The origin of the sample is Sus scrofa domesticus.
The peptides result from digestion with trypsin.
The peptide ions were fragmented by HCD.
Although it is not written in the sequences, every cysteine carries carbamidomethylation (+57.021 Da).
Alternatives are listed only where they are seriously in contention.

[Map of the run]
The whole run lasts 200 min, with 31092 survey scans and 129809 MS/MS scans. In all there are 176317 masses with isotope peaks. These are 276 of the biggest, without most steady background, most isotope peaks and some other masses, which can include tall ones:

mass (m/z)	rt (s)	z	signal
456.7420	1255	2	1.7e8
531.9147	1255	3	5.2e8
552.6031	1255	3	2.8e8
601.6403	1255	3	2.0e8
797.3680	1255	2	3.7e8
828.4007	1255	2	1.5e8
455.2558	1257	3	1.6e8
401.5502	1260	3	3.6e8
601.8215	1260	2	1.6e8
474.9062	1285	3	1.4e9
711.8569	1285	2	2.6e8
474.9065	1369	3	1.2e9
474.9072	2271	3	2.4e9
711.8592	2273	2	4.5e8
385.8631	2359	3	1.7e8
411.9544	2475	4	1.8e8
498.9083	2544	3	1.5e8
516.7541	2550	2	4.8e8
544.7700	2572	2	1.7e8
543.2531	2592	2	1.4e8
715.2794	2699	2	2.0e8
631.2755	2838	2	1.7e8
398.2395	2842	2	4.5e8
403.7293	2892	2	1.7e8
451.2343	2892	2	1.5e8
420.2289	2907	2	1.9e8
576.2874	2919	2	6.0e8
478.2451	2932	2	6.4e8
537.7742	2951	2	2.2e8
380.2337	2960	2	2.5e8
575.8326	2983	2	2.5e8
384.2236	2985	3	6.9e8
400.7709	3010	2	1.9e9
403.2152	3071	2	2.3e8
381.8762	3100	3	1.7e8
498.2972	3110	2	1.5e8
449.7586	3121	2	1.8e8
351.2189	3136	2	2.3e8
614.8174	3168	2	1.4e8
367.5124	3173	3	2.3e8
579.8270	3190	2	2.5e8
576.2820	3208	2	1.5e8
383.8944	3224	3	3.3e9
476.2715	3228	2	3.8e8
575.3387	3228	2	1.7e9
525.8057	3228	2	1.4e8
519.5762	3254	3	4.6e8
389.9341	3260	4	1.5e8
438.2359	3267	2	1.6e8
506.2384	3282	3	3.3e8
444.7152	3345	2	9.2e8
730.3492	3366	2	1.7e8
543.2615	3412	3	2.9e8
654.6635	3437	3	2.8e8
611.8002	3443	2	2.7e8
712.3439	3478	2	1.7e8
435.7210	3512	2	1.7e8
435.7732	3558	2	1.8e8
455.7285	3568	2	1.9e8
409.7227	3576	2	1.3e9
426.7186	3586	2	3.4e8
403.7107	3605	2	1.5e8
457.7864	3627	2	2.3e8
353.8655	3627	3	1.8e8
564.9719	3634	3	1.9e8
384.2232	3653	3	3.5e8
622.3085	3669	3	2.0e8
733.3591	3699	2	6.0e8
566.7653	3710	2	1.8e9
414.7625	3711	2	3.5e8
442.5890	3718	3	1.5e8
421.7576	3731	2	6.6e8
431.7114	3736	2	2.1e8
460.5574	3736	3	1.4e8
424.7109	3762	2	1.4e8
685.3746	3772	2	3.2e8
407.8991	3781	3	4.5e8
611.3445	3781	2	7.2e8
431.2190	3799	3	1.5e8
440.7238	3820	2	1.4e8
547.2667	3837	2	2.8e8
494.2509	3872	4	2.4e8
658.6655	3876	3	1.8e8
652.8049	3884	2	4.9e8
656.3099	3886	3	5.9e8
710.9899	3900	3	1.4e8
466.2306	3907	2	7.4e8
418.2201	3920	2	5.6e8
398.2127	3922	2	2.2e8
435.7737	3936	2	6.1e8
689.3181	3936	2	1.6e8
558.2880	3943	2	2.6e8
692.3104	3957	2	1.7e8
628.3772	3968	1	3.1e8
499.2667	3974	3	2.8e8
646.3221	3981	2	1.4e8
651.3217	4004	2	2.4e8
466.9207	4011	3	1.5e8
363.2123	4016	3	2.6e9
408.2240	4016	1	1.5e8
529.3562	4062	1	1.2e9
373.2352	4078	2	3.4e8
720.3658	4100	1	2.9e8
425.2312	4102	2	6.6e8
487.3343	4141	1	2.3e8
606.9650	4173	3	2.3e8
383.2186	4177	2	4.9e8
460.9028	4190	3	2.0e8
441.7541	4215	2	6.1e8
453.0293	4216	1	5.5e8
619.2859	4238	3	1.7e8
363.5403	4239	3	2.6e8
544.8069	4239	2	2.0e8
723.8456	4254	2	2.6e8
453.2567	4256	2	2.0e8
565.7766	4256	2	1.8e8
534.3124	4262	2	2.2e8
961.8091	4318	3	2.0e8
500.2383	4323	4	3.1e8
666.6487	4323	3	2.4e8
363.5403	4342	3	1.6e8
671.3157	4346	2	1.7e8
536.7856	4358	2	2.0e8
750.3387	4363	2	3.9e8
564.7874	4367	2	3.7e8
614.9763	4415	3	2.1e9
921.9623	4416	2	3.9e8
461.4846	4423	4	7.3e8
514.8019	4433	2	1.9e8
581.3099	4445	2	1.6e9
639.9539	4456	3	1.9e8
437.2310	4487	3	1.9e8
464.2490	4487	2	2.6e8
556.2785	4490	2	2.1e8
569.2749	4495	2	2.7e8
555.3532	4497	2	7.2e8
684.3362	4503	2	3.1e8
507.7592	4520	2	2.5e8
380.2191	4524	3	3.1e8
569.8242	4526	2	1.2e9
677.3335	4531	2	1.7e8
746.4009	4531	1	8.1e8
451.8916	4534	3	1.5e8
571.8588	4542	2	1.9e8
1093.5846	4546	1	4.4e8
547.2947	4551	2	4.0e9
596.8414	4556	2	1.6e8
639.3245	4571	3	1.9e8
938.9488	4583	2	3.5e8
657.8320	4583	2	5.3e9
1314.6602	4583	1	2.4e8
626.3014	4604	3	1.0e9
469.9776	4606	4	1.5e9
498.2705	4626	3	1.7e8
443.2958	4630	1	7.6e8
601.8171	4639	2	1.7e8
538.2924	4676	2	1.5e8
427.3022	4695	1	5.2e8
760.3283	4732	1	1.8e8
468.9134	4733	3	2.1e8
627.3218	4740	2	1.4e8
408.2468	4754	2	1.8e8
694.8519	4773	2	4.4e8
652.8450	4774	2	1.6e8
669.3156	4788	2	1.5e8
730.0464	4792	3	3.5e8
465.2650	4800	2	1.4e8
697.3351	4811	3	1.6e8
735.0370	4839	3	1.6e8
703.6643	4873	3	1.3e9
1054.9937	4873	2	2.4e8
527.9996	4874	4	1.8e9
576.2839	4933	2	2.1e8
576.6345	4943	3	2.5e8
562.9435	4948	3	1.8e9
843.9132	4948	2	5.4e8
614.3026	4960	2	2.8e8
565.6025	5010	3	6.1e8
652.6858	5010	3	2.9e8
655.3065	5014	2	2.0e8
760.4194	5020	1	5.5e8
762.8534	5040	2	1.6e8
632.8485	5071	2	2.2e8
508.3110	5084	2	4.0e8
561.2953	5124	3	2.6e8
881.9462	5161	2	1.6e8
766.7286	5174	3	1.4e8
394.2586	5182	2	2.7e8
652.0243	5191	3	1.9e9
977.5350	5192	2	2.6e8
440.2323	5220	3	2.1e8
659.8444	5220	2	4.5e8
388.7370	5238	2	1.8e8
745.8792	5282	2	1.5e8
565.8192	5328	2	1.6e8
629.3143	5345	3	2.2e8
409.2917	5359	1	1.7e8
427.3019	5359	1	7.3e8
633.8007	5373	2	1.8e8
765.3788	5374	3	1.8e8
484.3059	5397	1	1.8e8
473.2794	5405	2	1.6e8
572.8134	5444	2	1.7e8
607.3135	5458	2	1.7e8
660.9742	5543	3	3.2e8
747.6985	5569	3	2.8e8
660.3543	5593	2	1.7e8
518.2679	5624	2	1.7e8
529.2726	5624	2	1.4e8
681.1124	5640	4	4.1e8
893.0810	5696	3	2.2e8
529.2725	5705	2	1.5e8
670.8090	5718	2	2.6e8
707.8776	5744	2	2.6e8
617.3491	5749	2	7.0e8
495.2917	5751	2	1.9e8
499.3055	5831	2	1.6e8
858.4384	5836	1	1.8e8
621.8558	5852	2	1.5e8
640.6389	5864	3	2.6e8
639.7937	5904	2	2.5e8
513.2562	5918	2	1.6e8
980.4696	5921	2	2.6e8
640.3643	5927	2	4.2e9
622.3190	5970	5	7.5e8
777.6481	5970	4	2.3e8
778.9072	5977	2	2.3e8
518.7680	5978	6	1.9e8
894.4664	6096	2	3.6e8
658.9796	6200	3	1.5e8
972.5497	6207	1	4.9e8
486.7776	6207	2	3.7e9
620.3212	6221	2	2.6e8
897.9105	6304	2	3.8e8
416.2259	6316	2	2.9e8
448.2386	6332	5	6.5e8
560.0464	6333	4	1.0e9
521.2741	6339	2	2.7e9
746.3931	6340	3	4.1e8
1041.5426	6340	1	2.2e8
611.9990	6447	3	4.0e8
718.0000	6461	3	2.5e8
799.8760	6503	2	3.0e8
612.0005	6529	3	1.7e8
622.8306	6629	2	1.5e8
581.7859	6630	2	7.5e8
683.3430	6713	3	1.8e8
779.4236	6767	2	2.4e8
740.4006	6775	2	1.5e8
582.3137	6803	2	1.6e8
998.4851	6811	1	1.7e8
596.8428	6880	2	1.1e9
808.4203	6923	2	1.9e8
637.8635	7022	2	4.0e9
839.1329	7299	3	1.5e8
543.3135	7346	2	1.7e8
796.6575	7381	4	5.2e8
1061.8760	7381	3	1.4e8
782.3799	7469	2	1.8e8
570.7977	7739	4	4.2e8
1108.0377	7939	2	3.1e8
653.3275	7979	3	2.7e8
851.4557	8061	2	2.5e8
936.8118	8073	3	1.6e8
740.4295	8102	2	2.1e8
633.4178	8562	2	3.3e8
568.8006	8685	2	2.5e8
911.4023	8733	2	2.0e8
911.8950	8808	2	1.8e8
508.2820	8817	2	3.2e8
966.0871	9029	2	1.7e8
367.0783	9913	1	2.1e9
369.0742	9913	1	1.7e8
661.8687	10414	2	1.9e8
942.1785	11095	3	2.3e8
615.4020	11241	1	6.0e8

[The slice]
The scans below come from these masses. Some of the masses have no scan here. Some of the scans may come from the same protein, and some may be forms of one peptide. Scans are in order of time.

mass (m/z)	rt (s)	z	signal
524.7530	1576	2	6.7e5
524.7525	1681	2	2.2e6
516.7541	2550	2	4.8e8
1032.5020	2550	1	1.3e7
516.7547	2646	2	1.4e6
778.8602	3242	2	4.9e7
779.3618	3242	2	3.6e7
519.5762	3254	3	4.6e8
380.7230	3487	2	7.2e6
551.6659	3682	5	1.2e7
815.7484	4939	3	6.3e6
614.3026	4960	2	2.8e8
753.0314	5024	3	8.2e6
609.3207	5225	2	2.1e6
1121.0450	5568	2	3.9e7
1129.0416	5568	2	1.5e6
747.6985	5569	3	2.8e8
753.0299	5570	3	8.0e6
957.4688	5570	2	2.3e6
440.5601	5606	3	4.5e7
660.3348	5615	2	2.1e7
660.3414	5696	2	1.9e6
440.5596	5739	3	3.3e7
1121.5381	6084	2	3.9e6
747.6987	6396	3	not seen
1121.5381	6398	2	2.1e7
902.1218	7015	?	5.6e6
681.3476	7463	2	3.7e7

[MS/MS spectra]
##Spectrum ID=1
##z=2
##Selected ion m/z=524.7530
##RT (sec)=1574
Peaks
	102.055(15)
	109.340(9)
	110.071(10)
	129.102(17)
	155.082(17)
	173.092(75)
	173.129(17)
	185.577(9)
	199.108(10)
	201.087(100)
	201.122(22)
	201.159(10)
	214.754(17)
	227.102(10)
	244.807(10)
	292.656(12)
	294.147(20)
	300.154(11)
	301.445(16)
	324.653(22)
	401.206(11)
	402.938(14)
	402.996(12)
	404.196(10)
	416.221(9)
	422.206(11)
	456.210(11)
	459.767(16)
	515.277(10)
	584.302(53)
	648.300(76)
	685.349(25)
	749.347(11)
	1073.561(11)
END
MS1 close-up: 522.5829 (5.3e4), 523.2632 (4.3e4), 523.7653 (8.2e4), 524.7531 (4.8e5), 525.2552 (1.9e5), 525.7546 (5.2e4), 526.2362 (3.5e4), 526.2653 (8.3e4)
Fragment assignments:
m/z 294.15: y2
m/z 422.21: y3
m/z 648.30: y5
m/z 324.65: y5^2+
m/z 749.35: y6
m/z 201.09: b2
m/z 300.15: b3
m/z 401.21: b4
m/z 129.10: y1-H2O
m/z 404.20: y3-H2O
m/z 584.30: y5-CH4SO
m/z 292.66: y5-CH4SO^2+
m/z 685.35: y6-CH4SO
m/z 173.09: a2
m/z 173.13: int. VT-CO
m/z 199.11: int. TP
m/z 201.12: int. VT
m/z 227.10: int. PE
m/z 456.21: int. TPEQ
m/z 102.06: imm(E)
Putative IDs:
1) AEVTPEQM[Oxidation]K (prob. 99%)
Source protein: Alpha-1-acid glycoprotein (A0A480W4S2)

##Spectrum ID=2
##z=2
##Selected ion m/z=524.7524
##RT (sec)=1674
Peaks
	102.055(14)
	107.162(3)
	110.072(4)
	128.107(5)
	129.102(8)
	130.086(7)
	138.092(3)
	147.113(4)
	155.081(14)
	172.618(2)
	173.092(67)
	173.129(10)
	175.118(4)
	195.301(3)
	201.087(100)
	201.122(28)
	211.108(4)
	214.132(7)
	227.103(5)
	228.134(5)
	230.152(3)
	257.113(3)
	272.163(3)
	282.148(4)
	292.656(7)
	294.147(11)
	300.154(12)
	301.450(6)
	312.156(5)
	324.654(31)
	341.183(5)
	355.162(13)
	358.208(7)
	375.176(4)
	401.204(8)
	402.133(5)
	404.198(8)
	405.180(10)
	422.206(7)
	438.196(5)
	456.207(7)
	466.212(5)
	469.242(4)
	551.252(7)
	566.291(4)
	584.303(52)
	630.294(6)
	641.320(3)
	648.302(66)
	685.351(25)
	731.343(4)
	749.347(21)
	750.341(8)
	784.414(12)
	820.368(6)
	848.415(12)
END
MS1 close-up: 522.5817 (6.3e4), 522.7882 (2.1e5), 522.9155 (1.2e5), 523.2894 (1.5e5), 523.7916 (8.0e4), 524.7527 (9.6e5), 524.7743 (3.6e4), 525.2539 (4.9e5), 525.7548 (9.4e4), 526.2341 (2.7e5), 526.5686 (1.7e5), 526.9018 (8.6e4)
The same precursor as scan 1, but 2 min later. Shared peaks include scan 1's b2, b3, b4, y2, y3, y5, y5^2+ and y6.
Fragment assignments:
m/z 147.11: y1
m/z 294.15: y2
m/z 422.21: y3
m/z 551.25: y4
m/z 648.30: y5
m/z 324.65: y5^2+
m/z 749.35: y6
m/z 375.18: y6^2+
m/z 848.42: y7
m/z 201.09: b2
m/z 300.15: b3
m/z 401.20: b4
m/z 129.10: y1-H2O
m/z 130.09: y1-NH3
m/z 230.15: y2-CH4SO
m/z 358.21: y3-CH4SO
m/z 404.20: y3-H2O
m/z 405.18: y3-NH3
m/z 584.30: y5-CH4SO
m/z 630.29: y5-H2O
m/z 292.66: y5-CH4SO^2+
m/z 685.35: y6-CH4SO
m/z 731.34: y6-H2O
m/z 784.41: y7-CH4SO
m/z 282.15: b3-H2O
m/z 173.09: a2
m/z 272.16: a3
m/z 173.13: int. VT-CO
m/z 201.12: int. VT
m/z 227.10: int. PE
m/z 355.16: int. PEQ
m/z 456.21: int. TPEQ
m/z 102.06: imm(E)
Putative IDs:
1) AEVTPEQM[Oxidation]K (prob. 99%)
Source protein: Alpha-1-acid glycoprotein (A0A480W4S2)

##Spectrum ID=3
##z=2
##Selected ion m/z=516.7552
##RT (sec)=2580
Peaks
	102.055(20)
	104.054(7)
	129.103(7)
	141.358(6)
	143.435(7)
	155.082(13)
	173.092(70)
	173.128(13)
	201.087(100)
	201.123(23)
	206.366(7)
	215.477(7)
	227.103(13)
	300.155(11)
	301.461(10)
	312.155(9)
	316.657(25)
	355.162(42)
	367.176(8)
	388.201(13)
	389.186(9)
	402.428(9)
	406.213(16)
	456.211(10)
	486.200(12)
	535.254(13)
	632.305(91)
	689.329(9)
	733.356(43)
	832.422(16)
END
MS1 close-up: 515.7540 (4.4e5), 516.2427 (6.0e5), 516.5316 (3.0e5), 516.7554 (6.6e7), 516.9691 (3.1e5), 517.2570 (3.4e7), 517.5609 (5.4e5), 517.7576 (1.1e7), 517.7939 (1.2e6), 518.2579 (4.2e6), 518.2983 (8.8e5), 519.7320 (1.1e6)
Against scan 2, the neutral mass is about 15.99 Da lighter. Shared peaks include scan 2's b2 and b3. Shifted by that mass, divided by the ion's charge: that scan's y3 to 406.21, y4 to 535.25, y5 to 632.31, y5^2+ to 316.66, y6 to 733.36.
Fragment assignments:
m/z 406.21: y3
m/z 535.25: y4
m/z 632.31: y5
m/z 316.66: y5^2+
m/z 733.36: y6
m/z 367.18: y6^2+
m/z 832.42: y7
m/z 201.09: b2
m/z 300.16: b3
m/z 129.10: y1-H2O
m/z 388.20: y3-H2O
m/z 389.19: y3-NH3
m/z 173.09: a2
m/z 173.13: int. VT-CO
m/z 201.12: int. VT
m/z 227.10: int. PE
m/z 355.16: int. PEQ
m/z 456.21: int. TPEQ
m/z 486.20: int. PEQM
m/z 102.06: imm(E)
m/z 104.05: imm(M)
Putative IDs:
1) AEVTPEQMK (prob. 99%)
Source protein: Alpha-1-acid glycoprotein (A0A480W4S2)

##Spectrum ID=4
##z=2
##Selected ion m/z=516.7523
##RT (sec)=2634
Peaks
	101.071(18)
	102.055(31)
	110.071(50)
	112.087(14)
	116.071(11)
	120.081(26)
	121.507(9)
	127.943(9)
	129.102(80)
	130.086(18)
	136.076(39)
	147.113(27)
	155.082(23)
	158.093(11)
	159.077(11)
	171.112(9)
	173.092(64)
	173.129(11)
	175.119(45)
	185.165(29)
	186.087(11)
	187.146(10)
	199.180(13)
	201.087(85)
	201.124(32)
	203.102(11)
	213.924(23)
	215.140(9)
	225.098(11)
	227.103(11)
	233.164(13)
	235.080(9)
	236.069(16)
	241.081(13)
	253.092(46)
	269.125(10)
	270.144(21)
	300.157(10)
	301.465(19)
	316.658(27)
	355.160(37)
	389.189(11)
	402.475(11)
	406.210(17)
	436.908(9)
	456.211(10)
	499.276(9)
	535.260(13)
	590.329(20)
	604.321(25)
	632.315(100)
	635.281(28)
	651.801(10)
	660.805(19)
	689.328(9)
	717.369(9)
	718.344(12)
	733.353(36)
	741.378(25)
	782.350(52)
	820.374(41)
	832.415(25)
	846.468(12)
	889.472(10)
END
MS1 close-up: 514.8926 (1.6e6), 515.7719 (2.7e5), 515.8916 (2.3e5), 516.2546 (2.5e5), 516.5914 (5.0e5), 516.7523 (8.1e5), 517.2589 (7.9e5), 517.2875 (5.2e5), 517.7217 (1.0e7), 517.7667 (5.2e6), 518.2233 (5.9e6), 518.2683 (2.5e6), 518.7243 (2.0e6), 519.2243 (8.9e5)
The same precursor as scan 3. Shared peaks include scan 3's b2, b3, y3, y4, y5, y5^2+, y6 and y7.
Fragment assignments:
m/z 147.11: y1
m/z 406.21: y3
m/z 535.26: y4
m/z 632.32: y5
m/z 316.66: y5^2+
m/z 733.35: y6
m/z 832.42: y7
m/z 201.09: b2
m/z 300.16: b3
m/z 129.10: y1-H2O
m/z 130.09: y1-NH3
m/z 389.19: y3-NH3
m/z 173.09: a2
m/z 355.16: int. PEQ
m/z 456.21: int. TPEQ
m/z 101.07: imm(Q)
m/z 102.06: imm(E)
Putative IDs:
1) AEVTPEQMK (prob. 99%)
Source protein: Alpha-1-acid glycoprotein (A0A480W4S2)

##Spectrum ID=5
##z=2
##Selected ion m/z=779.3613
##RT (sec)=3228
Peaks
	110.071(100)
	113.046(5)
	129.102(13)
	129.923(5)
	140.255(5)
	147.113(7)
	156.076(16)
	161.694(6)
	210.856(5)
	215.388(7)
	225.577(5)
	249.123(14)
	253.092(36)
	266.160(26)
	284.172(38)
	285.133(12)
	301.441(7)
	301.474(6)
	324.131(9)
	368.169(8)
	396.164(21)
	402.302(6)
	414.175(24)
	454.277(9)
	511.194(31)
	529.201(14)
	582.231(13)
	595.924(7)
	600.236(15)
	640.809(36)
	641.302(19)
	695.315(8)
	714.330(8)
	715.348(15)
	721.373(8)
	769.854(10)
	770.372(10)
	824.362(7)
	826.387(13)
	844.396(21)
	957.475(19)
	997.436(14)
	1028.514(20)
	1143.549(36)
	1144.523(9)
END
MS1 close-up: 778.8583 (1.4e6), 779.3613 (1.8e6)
Fragment assignments:
m/z 147.11: y1
m/z 284.17: y2
m/z 454.28: y4
m/z 715.35: y6
m/z 844.40: y7
m/z 957.48: y8
m/z 1028.51: y9
m/z 1143.55: y10
m/z 640.81: y11^2+
m/z 714.33: y12^2+
m/z 414.18: b3
m/z 529.20: b4
m/z 600.24: b5
m/z 129.10: y1-H2O
m/z 266.16: y2-H2O
m/z 826.39: y7-H2O
m/z 396.16: b3-H2O
m/z 511.19: b4-H2O
m/z 582.23: b5-H2O
m/z 695.32: b6-H2O
m/z 824.36: b7-H2O
m/z 249.12: a2
m/z 769.85: precursor-H2O^2+
m/z 253.09: int. HD
m/z 285.13: int. FH
m/z 324.13: int. HDA
m/z 110.07: imm(H)
Putative IDs:
1) EFHDAIECTGIHK at M+1 (prob. 99%)
Source protein: Alpha-1-acid glycoprotein (A0A480W4S2)

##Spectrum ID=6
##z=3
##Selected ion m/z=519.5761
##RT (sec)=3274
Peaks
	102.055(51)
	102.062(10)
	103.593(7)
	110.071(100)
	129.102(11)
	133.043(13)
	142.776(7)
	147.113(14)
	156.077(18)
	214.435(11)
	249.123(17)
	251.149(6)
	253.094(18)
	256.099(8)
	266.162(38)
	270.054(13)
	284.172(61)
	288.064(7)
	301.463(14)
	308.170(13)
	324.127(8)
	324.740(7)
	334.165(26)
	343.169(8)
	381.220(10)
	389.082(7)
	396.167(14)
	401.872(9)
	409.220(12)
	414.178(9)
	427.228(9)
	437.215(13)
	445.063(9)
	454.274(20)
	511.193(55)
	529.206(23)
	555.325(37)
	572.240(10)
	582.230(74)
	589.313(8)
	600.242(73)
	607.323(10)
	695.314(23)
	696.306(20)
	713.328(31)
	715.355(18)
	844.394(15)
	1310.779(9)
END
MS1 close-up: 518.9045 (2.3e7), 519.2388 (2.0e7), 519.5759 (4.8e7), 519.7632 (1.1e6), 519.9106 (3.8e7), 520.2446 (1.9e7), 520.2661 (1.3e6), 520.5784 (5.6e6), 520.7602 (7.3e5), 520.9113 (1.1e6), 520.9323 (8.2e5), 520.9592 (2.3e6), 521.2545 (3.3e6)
Fragment assignments:
m/z 147.11: y1
m/z 284.17: y2
m/z 454.27: y4
m/z 555.33: y5
m/z 715.36: y6
m/z 844.39: y7
m/z 414.18: b3
m/z 529.21: b4
m/z 600.24: b5
m/z 713.33: b6
m/z 129.10: y1-H2O
m/z 266.16: y2-H2O
m/z 396.17: b3-H2O
m/z 511.19: b4-H2O
m/z 256.10: b4-H2O^2+
m/z 582.23: b5-H2O
m/z 695.31: b6-H2O
m/z 102.06: a1
m/z 249.12: a2
m/z 251.15: int. IH
m/z 253.09: int. HD
m/z 308.17: int. GIH
m/z 409.22: int. TGIH
m/z 437.22: int. HDAI
m/z 110.07: imm(H)
m/z 133.04: imm(C(cam))
Putative IDs:
1) EFHDAIECTGIHK (prob. 99%)
Source protein: Alpha-1-acid glycoprotein (A0A480W4S2)

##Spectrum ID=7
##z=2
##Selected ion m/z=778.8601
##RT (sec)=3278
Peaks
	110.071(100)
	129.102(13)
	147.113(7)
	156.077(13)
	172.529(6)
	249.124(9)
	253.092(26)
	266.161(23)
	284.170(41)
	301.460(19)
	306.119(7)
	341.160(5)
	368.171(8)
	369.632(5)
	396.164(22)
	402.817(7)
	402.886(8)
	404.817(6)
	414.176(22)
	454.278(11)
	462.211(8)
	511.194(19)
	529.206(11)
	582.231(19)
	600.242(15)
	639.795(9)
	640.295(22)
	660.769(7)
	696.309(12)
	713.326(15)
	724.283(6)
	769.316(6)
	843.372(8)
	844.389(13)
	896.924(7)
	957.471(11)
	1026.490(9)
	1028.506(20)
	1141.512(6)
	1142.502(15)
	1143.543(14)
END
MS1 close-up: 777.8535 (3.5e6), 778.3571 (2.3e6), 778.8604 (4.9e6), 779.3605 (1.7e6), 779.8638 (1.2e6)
Same neutral mass as scan 6, in a different charge state and at about the same time. The peaks in common include scan 6's b3, b4, b5, b6, y1, y2, y4 and y7.
Fragment assignments:
m/z 147.11: y1
m/z 284.17: y2
m/z 454.28: y4
m/z 844.39: y7
m/z 957.47: y8
m/z 1028.51: y9
m/z 1143.54: y10
m/z 414.18: b3
m/z 529.21: b4
m/z 600.24: b5
m/z 713.33: b6
m/z 129.10: y1-H2O
m/z 266.16: y2-H2O
m/z 396.16: b3-H2O
m/z 511.19: b4-H2O
m/z 582.23: b5-H2O
m/z 249.12: a2
m/z 253.09: int. HD
m/z 110.07: imm(H)
Putative IDs:
1) EFHDAIECTGIHK (prob. 99%)
Source protein: Alpha-1-acid glycoprotein (A0A480W4S2)

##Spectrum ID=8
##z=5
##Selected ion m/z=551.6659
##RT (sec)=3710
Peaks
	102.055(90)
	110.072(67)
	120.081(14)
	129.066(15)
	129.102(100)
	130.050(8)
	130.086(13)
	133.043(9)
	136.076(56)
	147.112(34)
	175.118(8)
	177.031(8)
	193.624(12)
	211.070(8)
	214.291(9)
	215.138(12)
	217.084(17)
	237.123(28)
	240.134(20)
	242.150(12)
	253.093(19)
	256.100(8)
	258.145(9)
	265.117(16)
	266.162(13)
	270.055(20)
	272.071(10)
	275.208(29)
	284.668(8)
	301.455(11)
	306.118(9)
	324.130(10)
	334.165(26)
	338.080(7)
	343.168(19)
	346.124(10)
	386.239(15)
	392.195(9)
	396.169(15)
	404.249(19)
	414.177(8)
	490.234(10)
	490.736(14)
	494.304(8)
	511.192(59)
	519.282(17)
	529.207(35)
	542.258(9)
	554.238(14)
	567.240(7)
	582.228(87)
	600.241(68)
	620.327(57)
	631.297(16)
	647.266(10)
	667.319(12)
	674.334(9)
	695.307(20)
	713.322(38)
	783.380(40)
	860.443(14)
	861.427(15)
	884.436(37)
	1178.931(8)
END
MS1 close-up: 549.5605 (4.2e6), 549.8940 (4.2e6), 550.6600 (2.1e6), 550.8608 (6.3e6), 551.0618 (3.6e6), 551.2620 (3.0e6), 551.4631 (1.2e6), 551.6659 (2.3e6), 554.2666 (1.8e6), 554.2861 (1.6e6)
Fragment assignments:
m/z 147.11: y1
m/z 275.21: y2
m/z 404.25: y3
m/z 519.28: y4
m/z 620.33: y5
m/z 783.38: y6
m/z 392.20: y6^2+
m/z 884.44: y7
m/z 414.18: b3
m/z 529.21: b4
m/z 600.24: b5
m/z 713.32: b6
m/z 129.10: y1-H2O
m/z 130.09: y1-NH3
m/z 386.24: y3-H2O
m/z 193.62: y3-H2O^2+
m/z 396.17: b3-H2O
m/z 511.19: b4-H2O
m/z 256.10: b4-H2O^2+
m/z 582.23: b5-H2O
m/z 695.31: b6-H2O
m/z 102.06: a1
m/z 215.14: int. IT
m/z 217.08: int. SE
m/z 237.12: int. TY-CO
m/z 240.13: int. EK-H2O
m/z 253.09: int. HD
m/z 258.15: int. EK
m/z 265.12: int. TY
m/z 266.16: int. HK
m/z 324.13: int. HDA
m/z 346.12: int. TDE
m/z 110.07: imm(H)
m/z 120.08: imm(F)
m/z 133.04: imm(C(cam))
m/z 136.08: imm(Y)
Putative IDs:
1) EFHDAIECTGIHKSEITYTDEKK at M+3 (prob. 99%)
Source protein: Alpha-1-acid glycoprotein (A0A480W4S2)

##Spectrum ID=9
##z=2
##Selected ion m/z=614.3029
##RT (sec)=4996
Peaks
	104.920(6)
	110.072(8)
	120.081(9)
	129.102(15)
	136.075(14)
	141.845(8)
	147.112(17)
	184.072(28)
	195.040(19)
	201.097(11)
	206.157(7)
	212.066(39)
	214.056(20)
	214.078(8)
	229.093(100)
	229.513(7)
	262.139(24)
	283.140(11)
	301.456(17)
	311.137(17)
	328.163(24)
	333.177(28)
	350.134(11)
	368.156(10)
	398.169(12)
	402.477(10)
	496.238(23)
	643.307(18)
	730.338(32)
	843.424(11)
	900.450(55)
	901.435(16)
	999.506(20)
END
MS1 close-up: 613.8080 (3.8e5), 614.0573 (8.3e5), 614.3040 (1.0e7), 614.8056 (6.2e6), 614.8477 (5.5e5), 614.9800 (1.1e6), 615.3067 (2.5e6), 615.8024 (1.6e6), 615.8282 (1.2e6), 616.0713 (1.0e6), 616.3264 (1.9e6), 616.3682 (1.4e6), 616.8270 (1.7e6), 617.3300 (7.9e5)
Fragment assignments:
m/z 147.11: y1
m/z 262.14: y2
m/z 333.18: y3
m/z 496.24: y4
m/z 643.31: y5
m/z 730.34: y6
m/z 843.42: y7
m/z 900.45: y8
m/z 999.51: y9
m/z 229.09: b2
m/z 328.16: b3
m/z 129.10: y1-H2O
m/z 212.07: b2-NH3
m/z 311.14: b3-NH3
m/z 368.16: b4-NH3
m/z 201.10: a2
m/z 350.13: int. YAD
m/z 398.17: int. SFY
m/z 120.08: imm(F)
m/z 136.08: imm(Y)
Putative IDs:
1) NNVGLSFYADK (prob. 99%)
Source protein: Alpha-1-acid glycoprotein (A0A480W4S2)

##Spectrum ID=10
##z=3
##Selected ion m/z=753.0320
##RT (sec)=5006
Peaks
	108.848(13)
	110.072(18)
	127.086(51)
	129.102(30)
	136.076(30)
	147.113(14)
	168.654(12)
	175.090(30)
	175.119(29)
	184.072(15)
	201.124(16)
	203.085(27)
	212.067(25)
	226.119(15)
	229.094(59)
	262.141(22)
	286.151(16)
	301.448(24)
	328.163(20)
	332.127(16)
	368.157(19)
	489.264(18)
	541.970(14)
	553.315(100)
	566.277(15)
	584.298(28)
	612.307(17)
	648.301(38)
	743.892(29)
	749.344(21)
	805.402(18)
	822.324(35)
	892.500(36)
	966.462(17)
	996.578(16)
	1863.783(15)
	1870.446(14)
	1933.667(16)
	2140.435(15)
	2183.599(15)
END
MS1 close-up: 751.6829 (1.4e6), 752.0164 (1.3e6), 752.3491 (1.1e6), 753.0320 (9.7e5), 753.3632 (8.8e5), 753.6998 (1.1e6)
Compared with scan 2, the neutral mass is about 1208.58 Da heavier. Recurring here: scan 2's y1, y5 and y6.
Fragment assignments:
m/z 147.11: y1
m/z 648.30: y5
m/z 749.34: y6
m/z 229.09: b2
m/z 328.16: b3
m/z 966.46: b9
m/z 805.40: b15^2+
m/z 129.10: y1-H2O
m/z 212.07: b2-NH3
m/z 368.16: b4-NH3
m/z 136.08: imm(Y)
Putative IDs:
1) NNVGLSFYADKAEVTPEQM[Oxidation]K (prob. 90%)
Source protein: Alpha-1-acid glycoprotein (A0A480W4S2)

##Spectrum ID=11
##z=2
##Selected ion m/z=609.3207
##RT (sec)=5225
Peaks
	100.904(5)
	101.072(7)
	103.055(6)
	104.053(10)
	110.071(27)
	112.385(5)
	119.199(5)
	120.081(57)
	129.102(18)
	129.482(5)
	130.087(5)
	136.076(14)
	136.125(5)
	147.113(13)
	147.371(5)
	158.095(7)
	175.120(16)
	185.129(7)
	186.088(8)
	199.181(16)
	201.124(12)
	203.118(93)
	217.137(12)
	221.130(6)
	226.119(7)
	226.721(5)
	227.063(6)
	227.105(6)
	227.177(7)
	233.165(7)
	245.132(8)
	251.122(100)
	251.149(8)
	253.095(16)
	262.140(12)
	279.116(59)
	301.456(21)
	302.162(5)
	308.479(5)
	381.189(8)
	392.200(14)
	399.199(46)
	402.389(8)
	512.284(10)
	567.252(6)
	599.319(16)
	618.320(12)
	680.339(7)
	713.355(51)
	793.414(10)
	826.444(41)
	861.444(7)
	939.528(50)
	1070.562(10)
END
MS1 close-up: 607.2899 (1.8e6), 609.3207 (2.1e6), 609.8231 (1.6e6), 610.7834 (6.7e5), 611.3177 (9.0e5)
Fragment assignments:
m/z 147.11: y1
m/z 262.14: y2
m/z 399.20: y3
m/z 512.28: y4
m/z 599.32: y5
m/z 713.36: y6
m/z 826.44: y7
m/z 939.53: y8
m/z 1070.56: y9
m/z 279.12: b2
m/z 392.20: b3
m/z 129.10: y1-H2O
m/z 130.09: y1-NH3
m/z 381.19: y3-H2O
m/z 251.12: a2
m/z 199.18: int. LI-CO
m/z 201.12: int. SL
m/z 217.14: int. ML-CO
m/z 227.18: int. LI
m/z 245.13: int. ML
m/z 251.15: int. LH
m/z 253.10: int. HD
m/z 104.05: imm(M)
m/z 110.07: imm(H)
m/z 120.08: imm(F)
Putative IDs:
1) FMLINSLHDK (prob. 99%)
Source protein: Alpha-1-acid glycoprotein (A0A480W4S2)

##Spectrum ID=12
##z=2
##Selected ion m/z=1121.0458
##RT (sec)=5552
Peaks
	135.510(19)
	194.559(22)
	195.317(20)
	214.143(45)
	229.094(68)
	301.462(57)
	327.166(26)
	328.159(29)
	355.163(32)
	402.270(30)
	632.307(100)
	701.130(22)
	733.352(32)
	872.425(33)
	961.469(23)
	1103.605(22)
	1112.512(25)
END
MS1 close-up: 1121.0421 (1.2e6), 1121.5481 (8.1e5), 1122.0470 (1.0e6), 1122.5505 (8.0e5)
Against scan 10, the neutral mass is about 16.00 Da lighter. Shared peaks include scan 10's b2 and b3. Moved by the same mass: that scan's y5 to 632.31, y6 to 733.35.
Fragment assignments:
m/z 632.31: y5
m/z 733.35: y6
m/z 961.47: y8
m/z 872.43: y15^2+
m/z 229.09: b2
m/z 328.16: b3
m/z 1112.51: precursor-NH3^2+
m/z 355.16: int. PEQ
Putative IDs:
1) NNVGLSFYADKAEVTPEQMK (prob. 90%)
Source protein: Alpha-1-acid glycoprotein (A0A480W4S2)

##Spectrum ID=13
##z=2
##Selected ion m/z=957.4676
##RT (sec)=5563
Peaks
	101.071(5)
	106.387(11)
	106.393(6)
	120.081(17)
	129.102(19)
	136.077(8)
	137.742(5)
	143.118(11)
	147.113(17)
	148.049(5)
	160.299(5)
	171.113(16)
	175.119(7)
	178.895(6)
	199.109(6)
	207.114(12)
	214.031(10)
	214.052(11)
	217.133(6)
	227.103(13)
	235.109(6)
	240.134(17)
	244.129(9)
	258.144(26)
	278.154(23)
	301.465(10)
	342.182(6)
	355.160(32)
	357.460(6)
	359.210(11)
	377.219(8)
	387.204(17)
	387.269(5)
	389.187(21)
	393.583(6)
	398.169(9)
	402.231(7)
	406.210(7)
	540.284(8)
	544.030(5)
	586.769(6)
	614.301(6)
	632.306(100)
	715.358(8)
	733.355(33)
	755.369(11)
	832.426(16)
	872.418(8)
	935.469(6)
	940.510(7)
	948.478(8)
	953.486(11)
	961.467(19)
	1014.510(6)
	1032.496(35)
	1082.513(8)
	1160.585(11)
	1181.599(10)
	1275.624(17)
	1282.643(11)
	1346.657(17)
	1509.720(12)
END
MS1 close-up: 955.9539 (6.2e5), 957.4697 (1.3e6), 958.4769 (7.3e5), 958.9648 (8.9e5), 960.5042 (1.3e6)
Against scan 12, the neutral mass is about 327.16 Da lighter. The two peak together, so the shorter may have broken off the longer in the ion source. The peaks in common include scan 12's y5, y6, y8 and y15^2+.
Fragment assignments:
m/z 147.11: y1
m/z 278.15: y2
m/z 406.21: y3
m/z 632.31: y5
m/z 733.36: y6
m/z 832.43: y7
m/z 961.47: y8
m/z 1032.50: y9
m/z 1160.59: y10
m/z 1275.62: y11
m/z 1346.66: y12
m/z 1509.72: y13
m/z 755.37: y13^2+
m/z 872.42: y15^2+
m/z 171.11: b2
m/z 258.14: b3
m/z 953.49: b9
m/z 1082.51: b10
m/z 1181.60: b11
m/z 1282.64: b12
m/z 129.10: y1-H2O
m/z 389.19: y3-NH3
m/z 614.30: y5-H2O
m/z 715.36: y6-H2O
m/z 1014.51: y9-H2O
m/z 240.13: b3-H2O
m/z 387.20: b4-H2O
m/z 935.47: b9-H2O
m/z 143.12: a2
m/z 948.48: precursor-H2O^2+
m/z 199.11: int. TP
m/z 207.11: int. SF-CO
m/z 227.10: int. PE
m/z 235.11: int. SF
m/z 244.13: int. DK
m/z 355.16: int. PEQ
m/z 398.17: int. SFY
m/z 101.07: imm(Q)
m/z 120.08: imm(F)
m/z 136.08: imm(Y)
Putative IDs:
1) GLSFYADKAEVTPEQMK (prob. 99%)
Source protein: Alpha-1-acid glycoprotein (A0A480W4S2)

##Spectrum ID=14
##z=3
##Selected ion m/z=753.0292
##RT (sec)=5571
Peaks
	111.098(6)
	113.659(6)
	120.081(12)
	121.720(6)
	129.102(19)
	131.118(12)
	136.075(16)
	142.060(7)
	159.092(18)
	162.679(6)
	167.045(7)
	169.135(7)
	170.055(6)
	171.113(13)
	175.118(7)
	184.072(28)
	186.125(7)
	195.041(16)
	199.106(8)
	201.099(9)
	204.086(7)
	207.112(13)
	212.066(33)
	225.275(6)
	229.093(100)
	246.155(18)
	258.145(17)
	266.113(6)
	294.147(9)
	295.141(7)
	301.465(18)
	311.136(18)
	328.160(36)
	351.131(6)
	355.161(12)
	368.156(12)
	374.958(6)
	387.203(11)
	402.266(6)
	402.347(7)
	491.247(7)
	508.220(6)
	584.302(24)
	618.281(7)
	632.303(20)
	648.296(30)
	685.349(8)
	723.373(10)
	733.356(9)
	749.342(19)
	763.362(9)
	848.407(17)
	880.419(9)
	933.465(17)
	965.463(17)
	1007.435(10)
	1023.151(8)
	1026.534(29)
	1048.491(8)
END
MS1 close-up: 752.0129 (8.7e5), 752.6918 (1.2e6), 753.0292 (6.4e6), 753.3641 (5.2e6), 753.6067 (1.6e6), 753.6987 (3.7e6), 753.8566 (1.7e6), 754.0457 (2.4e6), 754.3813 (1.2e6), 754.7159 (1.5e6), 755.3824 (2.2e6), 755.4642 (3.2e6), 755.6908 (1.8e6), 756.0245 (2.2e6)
Same precursor as scan 10, but 9 min later. Shared peaks include scan 10's b2, b3, y5 and y6.
Fragment assignments:
m/z 294.15: y2
m/z 648.30: y5
m/z 749.34: y6
m/z 848.41: y7
m/z 1048.49: y9
m/z 763.36: y13^2+
m/z 880.42: y15^2+
m/z 965.46: y17^2+
m/z 229.09: b2
m/z 328.16: b3
m/z 129.10: y1-H2O
m/z 584.30: y5-CH4SO
m/z 685.35: y6-CH4SO
m/z 933.47: y17-CH4SO^2+
m/z 212.07: b2-NH3
m/z 311.14: b3-NH3
m/z 368.16: b4-NH3
m/z 632.30: b12-NH3^2+
m/z 201.10: a2
m/z 171.11: int. GL
m/z 199.11: int. TP
m/z 258.15: int. GLS
m/z 355.16: int. PEQ
m/z 120.08: imm(F)
m/z 136.08: imm(Y)
Putative IDs:
1) NNVGLSFYADKAEVTPEQM[Oxidation]K (prob. 90%)
Source protein: Alpha-1-acid glycoprotein (A0A480W4S2)

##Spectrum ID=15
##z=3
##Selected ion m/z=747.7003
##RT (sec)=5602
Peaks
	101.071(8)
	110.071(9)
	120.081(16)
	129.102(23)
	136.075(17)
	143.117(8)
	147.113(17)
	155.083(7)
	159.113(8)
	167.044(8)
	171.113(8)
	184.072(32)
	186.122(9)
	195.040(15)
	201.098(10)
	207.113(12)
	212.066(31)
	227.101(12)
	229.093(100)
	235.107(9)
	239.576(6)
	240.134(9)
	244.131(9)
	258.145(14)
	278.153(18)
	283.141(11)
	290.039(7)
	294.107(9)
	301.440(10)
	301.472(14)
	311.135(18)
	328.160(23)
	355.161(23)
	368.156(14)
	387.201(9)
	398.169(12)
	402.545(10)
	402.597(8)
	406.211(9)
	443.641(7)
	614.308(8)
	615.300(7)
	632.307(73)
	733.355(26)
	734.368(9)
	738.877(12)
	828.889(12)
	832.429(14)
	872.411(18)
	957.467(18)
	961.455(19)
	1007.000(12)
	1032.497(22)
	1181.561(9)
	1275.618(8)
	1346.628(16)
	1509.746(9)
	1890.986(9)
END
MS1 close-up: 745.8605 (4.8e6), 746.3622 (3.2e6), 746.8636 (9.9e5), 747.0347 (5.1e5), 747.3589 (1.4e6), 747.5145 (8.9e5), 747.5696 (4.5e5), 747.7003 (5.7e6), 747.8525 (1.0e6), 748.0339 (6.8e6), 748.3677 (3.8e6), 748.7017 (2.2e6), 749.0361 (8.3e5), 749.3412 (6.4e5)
Same neutral mass as scan 12, at another charge. The peaks in common include scan 12's b2, b3, y5, y6, y8 and y15^2+.
Fragment assignments:
m/z 147.11: y1
m/z 278.15: y2
m/z 406.21: y3
m/z 632.31: y5
m/z 733.36: y6
m/z 832.43: y7
m/z 961.46: y8
m/z 1032.50: y9
m/z 1275.62: y11
m/z 828.89: y14^2+
m/z 872.41: y15^2+
m/z 957.47: y17^2+
m/z 1007.00: y18^2+
m/z 229.09: b2
m/z 328.16: b3
m/z 129.10: y1-H2O
m/z 212.07: b2-NH3
m/z 311.14: b3-NH3
m/z 368.16: b4-NH3
m/z 201.10: a2
m/z 143.12: int. GL-CO
m/z 171.11: int. GL
m/z 207.11: int. SF-CO
m/z 227.10: int. PE
m/z 235.11: int. SF
m/z 240.13: int. GLS-H2O
m/z 258.15: int. GLS
m/z 355.16: int. PEQ
m/z 398.17: int. SFY
m/z 101.07: imm(Q)
m/z 120.08: imm(F)
m/z 136.08: imm(Y)
Putative IDs:
1) NNVGLSFYADKAEVTPEQMK (prob. 99%)
Source protein: Alpha-1-acid glycoprotein (A0A480W4S2)

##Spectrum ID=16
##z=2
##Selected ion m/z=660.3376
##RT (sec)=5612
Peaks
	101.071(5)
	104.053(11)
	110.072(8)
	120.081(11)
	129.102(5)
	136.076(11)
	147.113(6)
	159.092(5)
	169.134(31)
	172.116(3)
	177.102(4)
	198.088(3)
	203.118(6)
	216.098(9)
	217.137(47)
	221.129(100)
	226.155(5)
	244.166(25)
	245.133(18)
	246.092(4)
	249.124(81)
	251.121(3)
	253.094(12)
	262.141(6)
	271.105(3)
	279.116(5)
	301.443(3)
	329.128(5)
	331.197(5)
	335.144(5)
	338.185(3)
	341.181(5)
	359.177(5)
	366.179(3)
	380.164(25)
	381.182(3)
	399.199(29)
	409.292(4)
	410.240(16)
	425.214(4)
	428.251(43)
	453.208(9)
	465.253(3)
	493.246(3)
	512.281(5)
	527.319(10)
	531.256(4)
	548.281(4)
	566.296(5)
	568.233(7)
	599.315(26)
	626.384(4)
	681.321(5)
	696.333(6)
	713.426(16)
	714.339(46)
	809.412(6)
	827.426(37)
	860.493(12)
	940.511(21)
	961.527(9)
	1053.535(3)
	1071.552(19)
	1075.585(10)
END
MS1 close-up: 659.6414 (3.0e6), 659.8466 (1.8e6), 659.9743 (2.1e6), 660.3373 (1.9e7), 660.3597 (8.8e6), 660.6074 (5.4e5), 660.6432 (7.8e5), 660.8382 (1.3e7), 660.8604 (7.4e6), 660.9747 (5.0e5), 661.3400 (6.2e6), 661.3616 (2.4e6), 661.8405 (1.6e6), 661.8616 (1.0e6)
Relative to scan 11, this peptide measures about 102.03 Da heavier. Shared peaks include scan 11's y1, y2, y3, y4 and y5.
Fragment assignments:
m/z 147.11: y1
m/z 262.14: y2
m/z 399.20: y3
m/z 512.28: y4
m/z 599.32: y5
m/z 714.34: y6
m/z 827.43: y7
m/z 940.51: y8
m/z 1071.55: y9
m/z 249.12: b2
m/z 380.16: b3
m/z 493.25: b4
m/z 129.10: y1-H2O
m/z 696.33: y6-H2O
m/z 809.41: y7-H2O
m/z 1053.54: y9-H2O
m/z 221.13: a2
m/z 465.25: a4
m/z 217.14: int. ML-CO
m/z 245.13: int. ML
m/z 251.12: int. FM-CO
m/z 253.09: int. HD
m/z 279.12: int. FM
m/z 338.19: int. SLH
m/z 366.18: int. LHD
m/z 453.21: int. N[Deamidated]SLH
m/z 104.05: imm(M)
m/z 110.07: imm(H)
m/z 120.08: imm(F)
Putative IDs:
1) TFMLIN[Deamidated]SLHDK (prob. 99%)
Source protein: Alpha-1-acid glycoprotein (A0A480W4S2)

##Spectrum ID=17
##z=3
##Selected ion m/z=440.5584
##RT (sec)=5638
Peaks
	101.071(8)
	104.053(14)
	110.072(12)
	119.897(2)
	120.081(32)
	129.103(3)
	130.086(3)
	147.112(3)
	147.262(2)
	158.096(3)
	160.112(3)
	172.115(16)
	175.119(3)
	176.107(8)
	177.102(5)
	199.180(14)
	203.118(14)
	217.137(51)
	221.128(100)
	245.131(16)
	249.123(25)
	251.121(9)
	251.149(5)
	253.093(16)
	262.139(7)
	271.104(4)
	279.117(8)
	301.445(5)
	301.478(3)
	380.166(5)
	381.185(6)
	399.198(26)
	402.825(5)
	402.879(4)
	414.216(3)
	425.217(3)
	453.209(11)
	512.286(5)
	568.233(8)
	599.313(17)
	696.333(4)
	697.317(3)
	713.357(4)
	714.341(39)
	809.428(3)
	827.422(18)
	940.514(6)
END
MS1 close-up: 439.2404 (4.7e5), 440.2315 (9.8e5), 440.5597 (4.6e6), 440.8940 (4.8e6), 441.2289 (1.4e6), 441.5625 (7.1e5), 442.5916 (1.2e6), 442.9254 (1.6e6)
The same neutral mass as scan 16, in a different charge state and at about the same time. Shared peaks include scan 16's y1, y2, y3, y4, y5, y6, y7 and y8.
Fragment assignments:
m/z 147.11: y1
m/z 262.14: y2
m/z 399.20: y3
m/z 512.29: y4
m/z 599.31: y5
m/z 714.34: y6
m/z 827.42: y7
m/z 414.22: y7^2+
m/z 940.51: y8
m/z 249.12: b2
m/z 380.17: b3
m/z 129.10: y1-H2O
m/z 130.09: y1-NH3
m/z 381.19: y3-H2O
m/z 696.33: y6-H2O
m/z 697.32: y6-NH3
m/z 221.13: a2
m/z 217.14: int. ML-CO
m/z 245.13: int. ML
m/z 251.12: int. FM-CO
m/z 251.15: int. LH
m/z 253.09: int. HD
m/z 279.12: int. FM
m/z 453.21: int. N[Deamidated]SLH
m/z 104.05: imm(M)
m/z 110.07: imm(H)
m/z 120.08: imm(F)
Putative IDs:
1) TFMLIN[Deamidated]SLHDK (prob. 99%)
Source protein: Alpha-1-acid glycoprotein (A0A480W4S2)

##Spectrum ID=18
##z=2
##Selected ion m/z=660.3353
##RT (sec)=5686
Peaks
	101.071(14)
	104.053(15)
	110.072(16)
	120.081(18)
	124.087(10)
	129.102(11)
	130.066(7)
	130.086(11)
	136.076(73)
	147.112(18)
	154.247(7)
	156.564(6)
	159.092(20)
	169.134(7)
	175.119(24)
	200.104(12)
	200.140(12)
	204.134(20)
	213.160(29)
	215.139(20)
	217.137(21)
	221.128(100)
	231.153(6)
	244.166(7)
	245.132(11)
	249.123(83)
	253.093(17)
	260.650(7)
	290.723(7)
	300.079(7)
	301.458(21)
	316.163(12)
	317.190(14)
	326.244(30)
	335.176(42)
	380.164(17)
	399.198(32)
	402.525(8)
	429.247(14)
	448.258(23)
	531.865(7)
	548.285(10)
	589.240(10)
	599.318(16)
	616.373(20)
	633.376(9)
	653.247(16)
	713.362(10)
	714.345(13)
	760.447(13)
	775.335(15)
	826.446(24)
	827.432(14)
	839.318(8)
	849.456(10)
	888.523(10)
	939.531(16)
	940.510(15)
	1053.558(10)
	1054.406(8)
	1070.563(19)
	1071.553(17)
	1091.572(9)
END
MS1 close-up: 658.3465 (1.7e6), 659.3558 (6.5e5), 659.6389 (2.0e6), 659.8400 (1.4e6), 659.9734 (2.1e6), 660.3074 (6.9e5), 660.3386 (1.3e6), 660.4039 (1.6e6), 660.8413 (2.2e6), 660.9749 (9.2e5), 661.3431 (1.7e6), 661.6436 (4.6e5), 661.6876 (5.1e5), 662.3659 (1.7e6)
The same neutral mass as scan 17, at another charge. Recurring here: scan 17's b2, b3, y1, y3, y5, y6, y7 and y8.
Fragment assignments:
m/z 147.11: y1
m/z 399.20: y3
m/z 599.32: y5
m/z 714.35: y6
m/z 827.43: y7
m/z 940.51: y8
m/z 1071.55: y9
m/z 249.12: b2
m/z 380.16: b3
m/z 129.10: y1-H2O
m/z 130.09: y1-NH3
m/z 221.13: a2
m/z 104.05: imm(M)
m/z 110.07: imm(H)
m/z 120.08: imm(F)
Putative IDs:
1) TFMLIN[Deamidated]SLHDK (prob. 98%)
Source protein: Alpha-1-acid glycoprotein (A0A480W4S2)

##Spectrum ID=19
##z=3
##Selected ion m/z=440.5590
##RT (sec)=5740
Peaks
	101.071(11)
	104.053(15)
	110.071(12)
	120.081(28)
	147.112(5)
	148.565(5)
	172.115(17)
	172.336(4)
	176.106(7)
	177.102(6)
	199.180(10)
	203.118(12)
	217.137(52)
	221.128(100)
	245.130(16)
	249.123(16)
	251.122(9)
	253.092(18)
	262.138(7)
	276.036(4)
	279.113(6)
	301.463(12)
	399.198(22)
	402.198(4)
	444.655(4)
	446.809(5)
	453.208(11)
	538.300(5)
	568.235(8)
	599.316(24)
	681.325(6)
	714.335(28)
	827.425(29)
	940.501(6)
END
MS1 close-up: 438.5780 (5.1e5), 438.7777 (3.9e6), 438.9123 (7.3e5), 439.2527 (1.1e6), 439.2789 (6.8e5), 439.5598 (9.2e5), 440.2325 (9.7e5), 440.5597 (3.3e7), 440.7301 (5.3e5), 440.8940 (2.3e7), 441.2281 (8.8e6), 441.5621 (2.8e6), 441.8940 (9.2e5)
Same neutral mass as scan 18, in a different charge state. The peaks in common include that scan's b2, y1, y3, y5, y6, y7 and y8.
Fragment assignments:
m/z 147.11: y1
m/z 262.14: y2
m/z 399.20: y3
m/z 599.32: y5
m/z 714.34: y6
m/z 827.43: y7
m/z 940.50: y8
m/z 249.12: b2
m/z 221.13: a2
m/z 217.14: int. ML-CO
m/z 245.13: int. ML
m/z 251.12: int. FM-CO
m/z 253.09: int. HD
m/z 279.11: int. FM
m/z 453.21: int. N[Deamidated]SLH
m/z 104.05: imm(M)
m/z 110.07: imm(H)
m/z 120.08: imm(F)
Putative IDs:
1) TFMLIN[Deamidated]SLHDK (prob. 99%)
Source protein: Alpha-1-acid glycoprotein (A0A480W4S2)

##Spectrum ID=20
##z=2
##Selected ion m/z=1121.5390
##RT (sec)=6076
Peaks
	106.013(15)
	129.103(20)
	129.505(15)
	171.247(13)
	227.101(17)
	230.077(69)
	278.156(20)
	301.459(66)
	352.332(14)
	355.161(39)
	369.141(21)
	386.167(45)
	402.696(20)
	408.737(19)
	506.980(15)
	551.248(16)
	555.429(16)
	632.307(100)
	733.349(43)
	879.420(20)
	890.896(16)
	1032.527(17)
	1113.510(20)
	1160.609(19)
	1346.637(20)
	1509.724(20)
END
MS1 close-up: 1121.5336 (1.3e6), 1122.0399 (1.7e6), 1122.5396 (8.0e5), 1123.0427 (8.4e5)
Against scan 15, the neutral mass is about 0.98 Da heavier. The peaks in common include scan 15's y2 and y5. Moved by the same mass: that scan's b2 to 230.08.
Fragment assignments:
m/z 278.16: y2
m/z 632.31: y5
m/z 1160.61: y10
m/z 230.08: b2
m/z 386.17: b4
m/z 733.35: b7
m/z 1509.72: b14
m/z 129.10: y1-H2O
m/z 369.14: b4-NH3
m/z 227.10: int. PE
m/z 355.16: int. PEQ
Putative IDs:
1) NN[Deamidated]VGLSFYADKAEVTPEQMK (prob. 70%)
2) N[Deamidated]NVGLSFYADKAEVTPEQMK (prob. 20%)
The fragments leave the site open.
Source protein: Alpha-1-acid glycoprotein (A0A480W4S2)

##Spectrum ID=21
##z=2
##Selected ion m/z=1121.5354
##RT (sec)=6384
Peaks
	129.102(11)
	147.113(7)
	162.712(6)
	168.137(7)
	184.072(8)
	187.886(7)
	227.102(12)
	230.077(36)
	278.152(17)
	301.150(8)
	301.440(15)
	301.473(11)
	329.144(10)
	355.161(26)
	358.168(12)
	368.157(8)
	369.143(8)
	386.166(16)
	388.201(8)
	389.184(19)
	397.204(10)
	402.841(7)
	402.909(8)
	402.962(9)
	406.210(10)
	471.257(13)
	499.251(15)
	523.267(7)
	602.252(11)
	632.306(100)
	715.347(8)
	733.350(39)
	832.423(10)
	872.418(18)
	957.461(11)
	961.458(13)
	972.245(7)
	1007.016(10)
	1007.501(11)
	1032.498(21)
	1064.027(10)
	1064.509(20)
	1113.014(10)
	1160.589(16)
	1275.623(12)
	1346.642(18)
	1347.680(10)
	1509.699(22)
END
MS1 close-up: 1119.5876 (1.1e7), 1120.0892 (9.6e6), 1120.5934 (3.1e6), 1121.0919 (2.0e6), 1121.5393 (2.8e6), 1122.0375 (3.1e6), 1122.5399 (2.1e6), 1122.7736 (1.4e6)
Compared with scan 15, the neutral mass is about 0.98 Da heavier. Recurring here: scan 15's y5, y7, y8, y9, y11, y15^2+, y17^2+ and y18^2+. Moved by the same mass: scan 15's b2 to 230.08, b3 to 329.14.
Fragment assignments:
m/z 147.11: y1
m/z 278.15: y2
m/z 406.21: y3
m/z 632.31: y5
m/z 832.42: y7
m/z 961.46: y8
m/z 1032.50: y9
m/z 1160.59: y10
m/z 1275.62: y11
m/z 1346.64: y12
m/z 872.42: y15^2+
m/z 957.46: y17^2+
m/z 1007.02: y18^2+
m/z 1064.03: y19^2+
m/z 230.08: b2
m/z 329.14: b3
m/z 386.17: b4
m/z 499.25: b5
m/z 733.35: b7
m/z 1509.70: b14
m/z 129.10: y1-H2O
m/z 388.20: y3-H2O
m/z 389.18: y3-NH3
m/z 368.16: b4-H2O
m/z 369.14: b4-NH3
m/z 715.35: b7-H2O
m/z 301.15: a3
m/z 358.17: a4
m/z 471.26: a5
m/z 1113.01: precursor-NH3^2+
m/z 227.10: int. PE
m/z 355.16: int. PEQ
Putative IDs:
1) N[Deamidated]NVGLSFYADKAEVTPEQMK (prob. 60%)
2) NN[Deamidated]VGLSFYADKAEVTPEQMK (prob. 35%)
The fragments leave the site open.
Source protein: Alpha-1-acid glycoprotein (A0A480W4S2)

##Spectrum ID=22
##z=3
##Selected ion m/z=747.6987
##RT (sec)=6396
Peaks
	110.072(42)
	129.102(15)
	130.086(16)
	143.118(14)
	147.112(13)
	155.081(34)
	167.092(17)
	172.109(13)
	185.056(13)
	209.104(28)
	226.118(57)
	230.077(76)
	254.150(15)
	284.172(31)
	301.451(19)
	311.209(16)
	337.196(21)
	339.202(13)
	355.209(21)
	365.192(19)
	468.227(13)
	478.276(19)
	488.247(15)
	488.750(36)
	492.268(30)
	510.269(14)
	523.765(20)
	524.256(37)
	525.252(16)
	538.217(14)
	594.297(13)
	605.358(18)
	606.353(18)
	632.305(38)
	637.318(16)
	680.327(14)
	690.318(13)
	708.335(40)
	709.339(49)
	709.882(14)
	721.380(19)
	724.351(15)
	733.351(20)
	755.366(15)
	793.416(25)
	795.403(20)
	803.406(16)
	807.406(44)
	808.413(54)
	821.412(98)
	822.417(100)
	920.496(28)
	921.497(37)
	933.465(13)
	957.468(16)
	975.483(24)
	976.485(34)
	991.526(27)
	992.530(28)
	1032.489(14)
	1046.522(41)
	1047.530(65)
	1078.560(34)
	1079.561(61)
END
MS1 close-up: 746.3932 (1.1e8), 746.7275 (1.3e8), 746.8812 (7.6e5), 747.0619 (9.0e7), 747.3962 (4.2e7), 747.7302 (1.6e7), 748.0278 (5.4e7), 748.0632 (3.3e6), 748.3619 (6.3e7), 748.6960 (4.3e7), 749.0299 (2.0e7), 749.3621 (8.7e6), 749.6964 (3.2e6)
The same precursor as scan 15, but 13 min later. Shared peaks include that scan's y1, y5, y6, y9 and y17^2+.
Fragment assignments:
m/z 147.11: y1
m/z 632.31: y5
m/z 733.35: y6
m/z 1032.49: y9
m/z 755.37: y13^2+
m/z 957.47: y17^2+
m/z 129.10: y1-H2O
m/z 130.09: y1-NH3
Putative IDs:
1) NNVGLSFYADKAEVTPEQMK (prob. 90%)
Source protein: Alpha-1-acid glycoprotein (A0A480W4S2)
Apparently also in the isolation window: AVGHLDDLPGALSALSDLHAHK (3+, m/z 746.39): y2 284.17, y3 355.21, b4 365.19, b5 478.28, y4 492.27, y7 807.41, b8 821.41, y8 920.50, b10 975.48, y9 991.53, b11 1046.52, y10 1078.56

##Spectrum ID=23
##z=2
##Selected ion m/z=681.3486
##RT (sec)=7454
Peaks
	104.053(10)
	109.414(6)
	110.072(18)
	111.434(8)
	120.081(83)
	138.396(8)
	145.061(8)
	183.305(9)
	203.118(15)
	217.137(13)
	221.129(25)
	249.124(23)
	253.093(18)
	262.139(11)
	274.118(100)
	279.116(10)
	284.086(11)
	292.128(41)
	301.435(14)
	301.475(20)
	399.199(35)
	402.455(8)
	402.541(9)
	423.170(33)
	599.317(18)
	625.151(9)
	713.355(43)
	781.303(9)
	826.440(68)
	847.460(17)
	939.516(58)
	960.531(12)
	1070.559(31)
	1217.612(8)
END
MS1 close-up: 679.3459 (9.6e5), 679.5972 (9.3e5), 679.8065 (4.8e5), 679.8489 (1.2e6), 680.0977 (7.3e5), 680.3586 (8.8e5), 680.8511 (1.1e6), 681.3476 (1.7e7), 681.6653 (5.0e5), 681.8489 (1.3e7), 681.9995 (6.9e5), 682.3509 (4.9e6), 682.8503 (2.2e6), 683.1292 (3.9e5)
Compared with scan 16, this peptide measures about 42.02 Da heavier. The peaks in common include scan 16's y2, y3 and y5.
Fragment assignments:
m/z 262.14: y2
m/z 399.20: y3
m/z 599.32: y5
m/z 713.36: y6
m/z 826.44: y7
m/z 939.52: y8
m/z 1070.56: y9
m/z 1217.61: y10
m/z 145.06: b1
m/z 292.13: b2
m/z 423.17: b3
m/z 274.12: b2-H2O
m/z 253.09: int. HD
m/z 279.12: int. FM
m/z 104.05: imm(M)
m/z 110.07: imm(H)
m/z 120.08: imm(F)
Putative IDs:
1) [Carbamyl]-TFMLINSLHDK (prob. 90%)
Source protein: Alpha-1-acid glycoprotein (A0A480W4S2)

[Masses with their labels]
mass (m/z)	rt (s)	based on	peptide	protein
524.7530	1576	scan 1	AEVTPEQM[Oxidation]K	Alpha-1-acid glycoprotein (A0A480W4S2)
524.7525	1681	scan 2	AEVTPEQM[Oxidation]K	Alpha-1-acid glycoprotein (A0A480W4S2)
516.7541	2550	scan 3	AEVTPEQMK	Alpha-1-acid glycoprotein (A0A480W4S2)
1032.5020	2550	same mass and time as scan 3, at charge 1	AEVTPEQMK	Alpha-1-acid glycoprotein (A0A480W4S2)
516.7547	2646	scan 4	AEVTPEQMK	Alpha-1-acid glycoprotein (A0A480W4S2)
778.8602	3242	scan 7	EFHDAIECTGIHK	Alpha-1-acid glycoprotein (A0A480W4S2)
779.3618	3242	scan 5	EFHDAIECTGIHK at M+1	Alpha-1-acid glycoprotein (A0A480W4S2)
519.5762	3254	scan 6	EFHDAIECTGIHK	Alpha-1-acid glycoprotein (A0A480W4S2)
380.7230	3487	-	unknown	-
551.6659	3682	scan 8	EFHDAIECTGIHKSEITYTDEKK at M+3	Alpha-1-acid glycoprotein (A0A480W4S2)
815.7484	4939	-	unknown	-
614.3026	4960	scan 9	NNVGLSFYADK	Alpha-1-acid glycoprotein (A0A480W4S2)
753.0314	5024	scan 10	NNVGLSFYADKAEVTPEQM[Oxidation]K	Alpha-1-acid glycoprotein (A0A480W4S2)
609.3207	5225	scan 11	FMLINSLHDK	Alpha-1-acid glycoprotein (A0A480W4S2)
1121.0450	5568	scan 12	NNVGLSFYADKAEVTPEQMK	Alpha-1-acid glycoprotein (A0A480W4S2)
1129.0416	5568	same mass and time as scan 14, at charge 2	NNVGLSFYADKAEVTPEQM[Oxidation]K	Alpha-1-acid glycoprotein (A0A480W4S2)
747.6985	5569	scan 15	NNVGLSFYADKAEVTPEQMK	Alpha-1-acid glycoprotein (A0A480W4S2)
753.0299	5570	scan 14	NNVGLSFYADKAEVTPEQM[Oxidation]K	Alpha-1-acid glycoprotein (A0A480W4S2)
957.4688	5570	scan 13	GLSFYADKAEVTPEQMK	Alpha-1-acid glycoprotein (A0A480W4S2)
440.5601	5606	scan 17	TFMLIN[Deamidated]SLHDK	Alpha-1-acid glycoprotein (A0A480W4S2)
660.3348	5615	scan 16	TFMLIN[Deamidated]SLHDK	Alpha-1-acid glycoprotein (A0A480W4S2)
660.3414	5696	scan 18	TFMLIN[Deamidated]SLHDK	Alpha-1-acid glycoprotein (A0A480W4S2)
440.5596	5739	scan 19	TFMLIN[Deamidated]SLHDK	Alpha-1-acid glycoprotein (A0A480W4S2)
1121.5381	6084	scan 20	NN[Deamidated]VGLSFYADKAEVTPEQMK (site uncertain)	Alpha-1-acid glycoprotein (A0A480W4S2)
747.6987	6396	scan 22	NNVGLSFYADKAEVTPEQMK	Alpha-1-acid glycoprotein (A0A480W4S2)
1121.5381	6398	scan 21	N[Deamidated]NVGLSFYADKAEVTPEQMK (site uncertain)	Alpha-1-acid glycoprotein (A0A480W4S2)
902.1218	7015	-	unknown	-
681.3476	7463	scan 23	[Carbamyl]-TFMLINSLHDK	Alpha-1-acid glycoprotein (A0A480W4S2)

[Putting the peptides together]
- Scans 1, 2, 3, 4, 5, 6, 7, 8, 9, 10, 11, 12, 13, 14, 15, 16, 17, 18, 19, 20, 21, 22 and 23: 8 peptides of Alpha-1-acid glycoprotein (A0A480W4S2). These scans cover residues 127-180 of its 203 residues.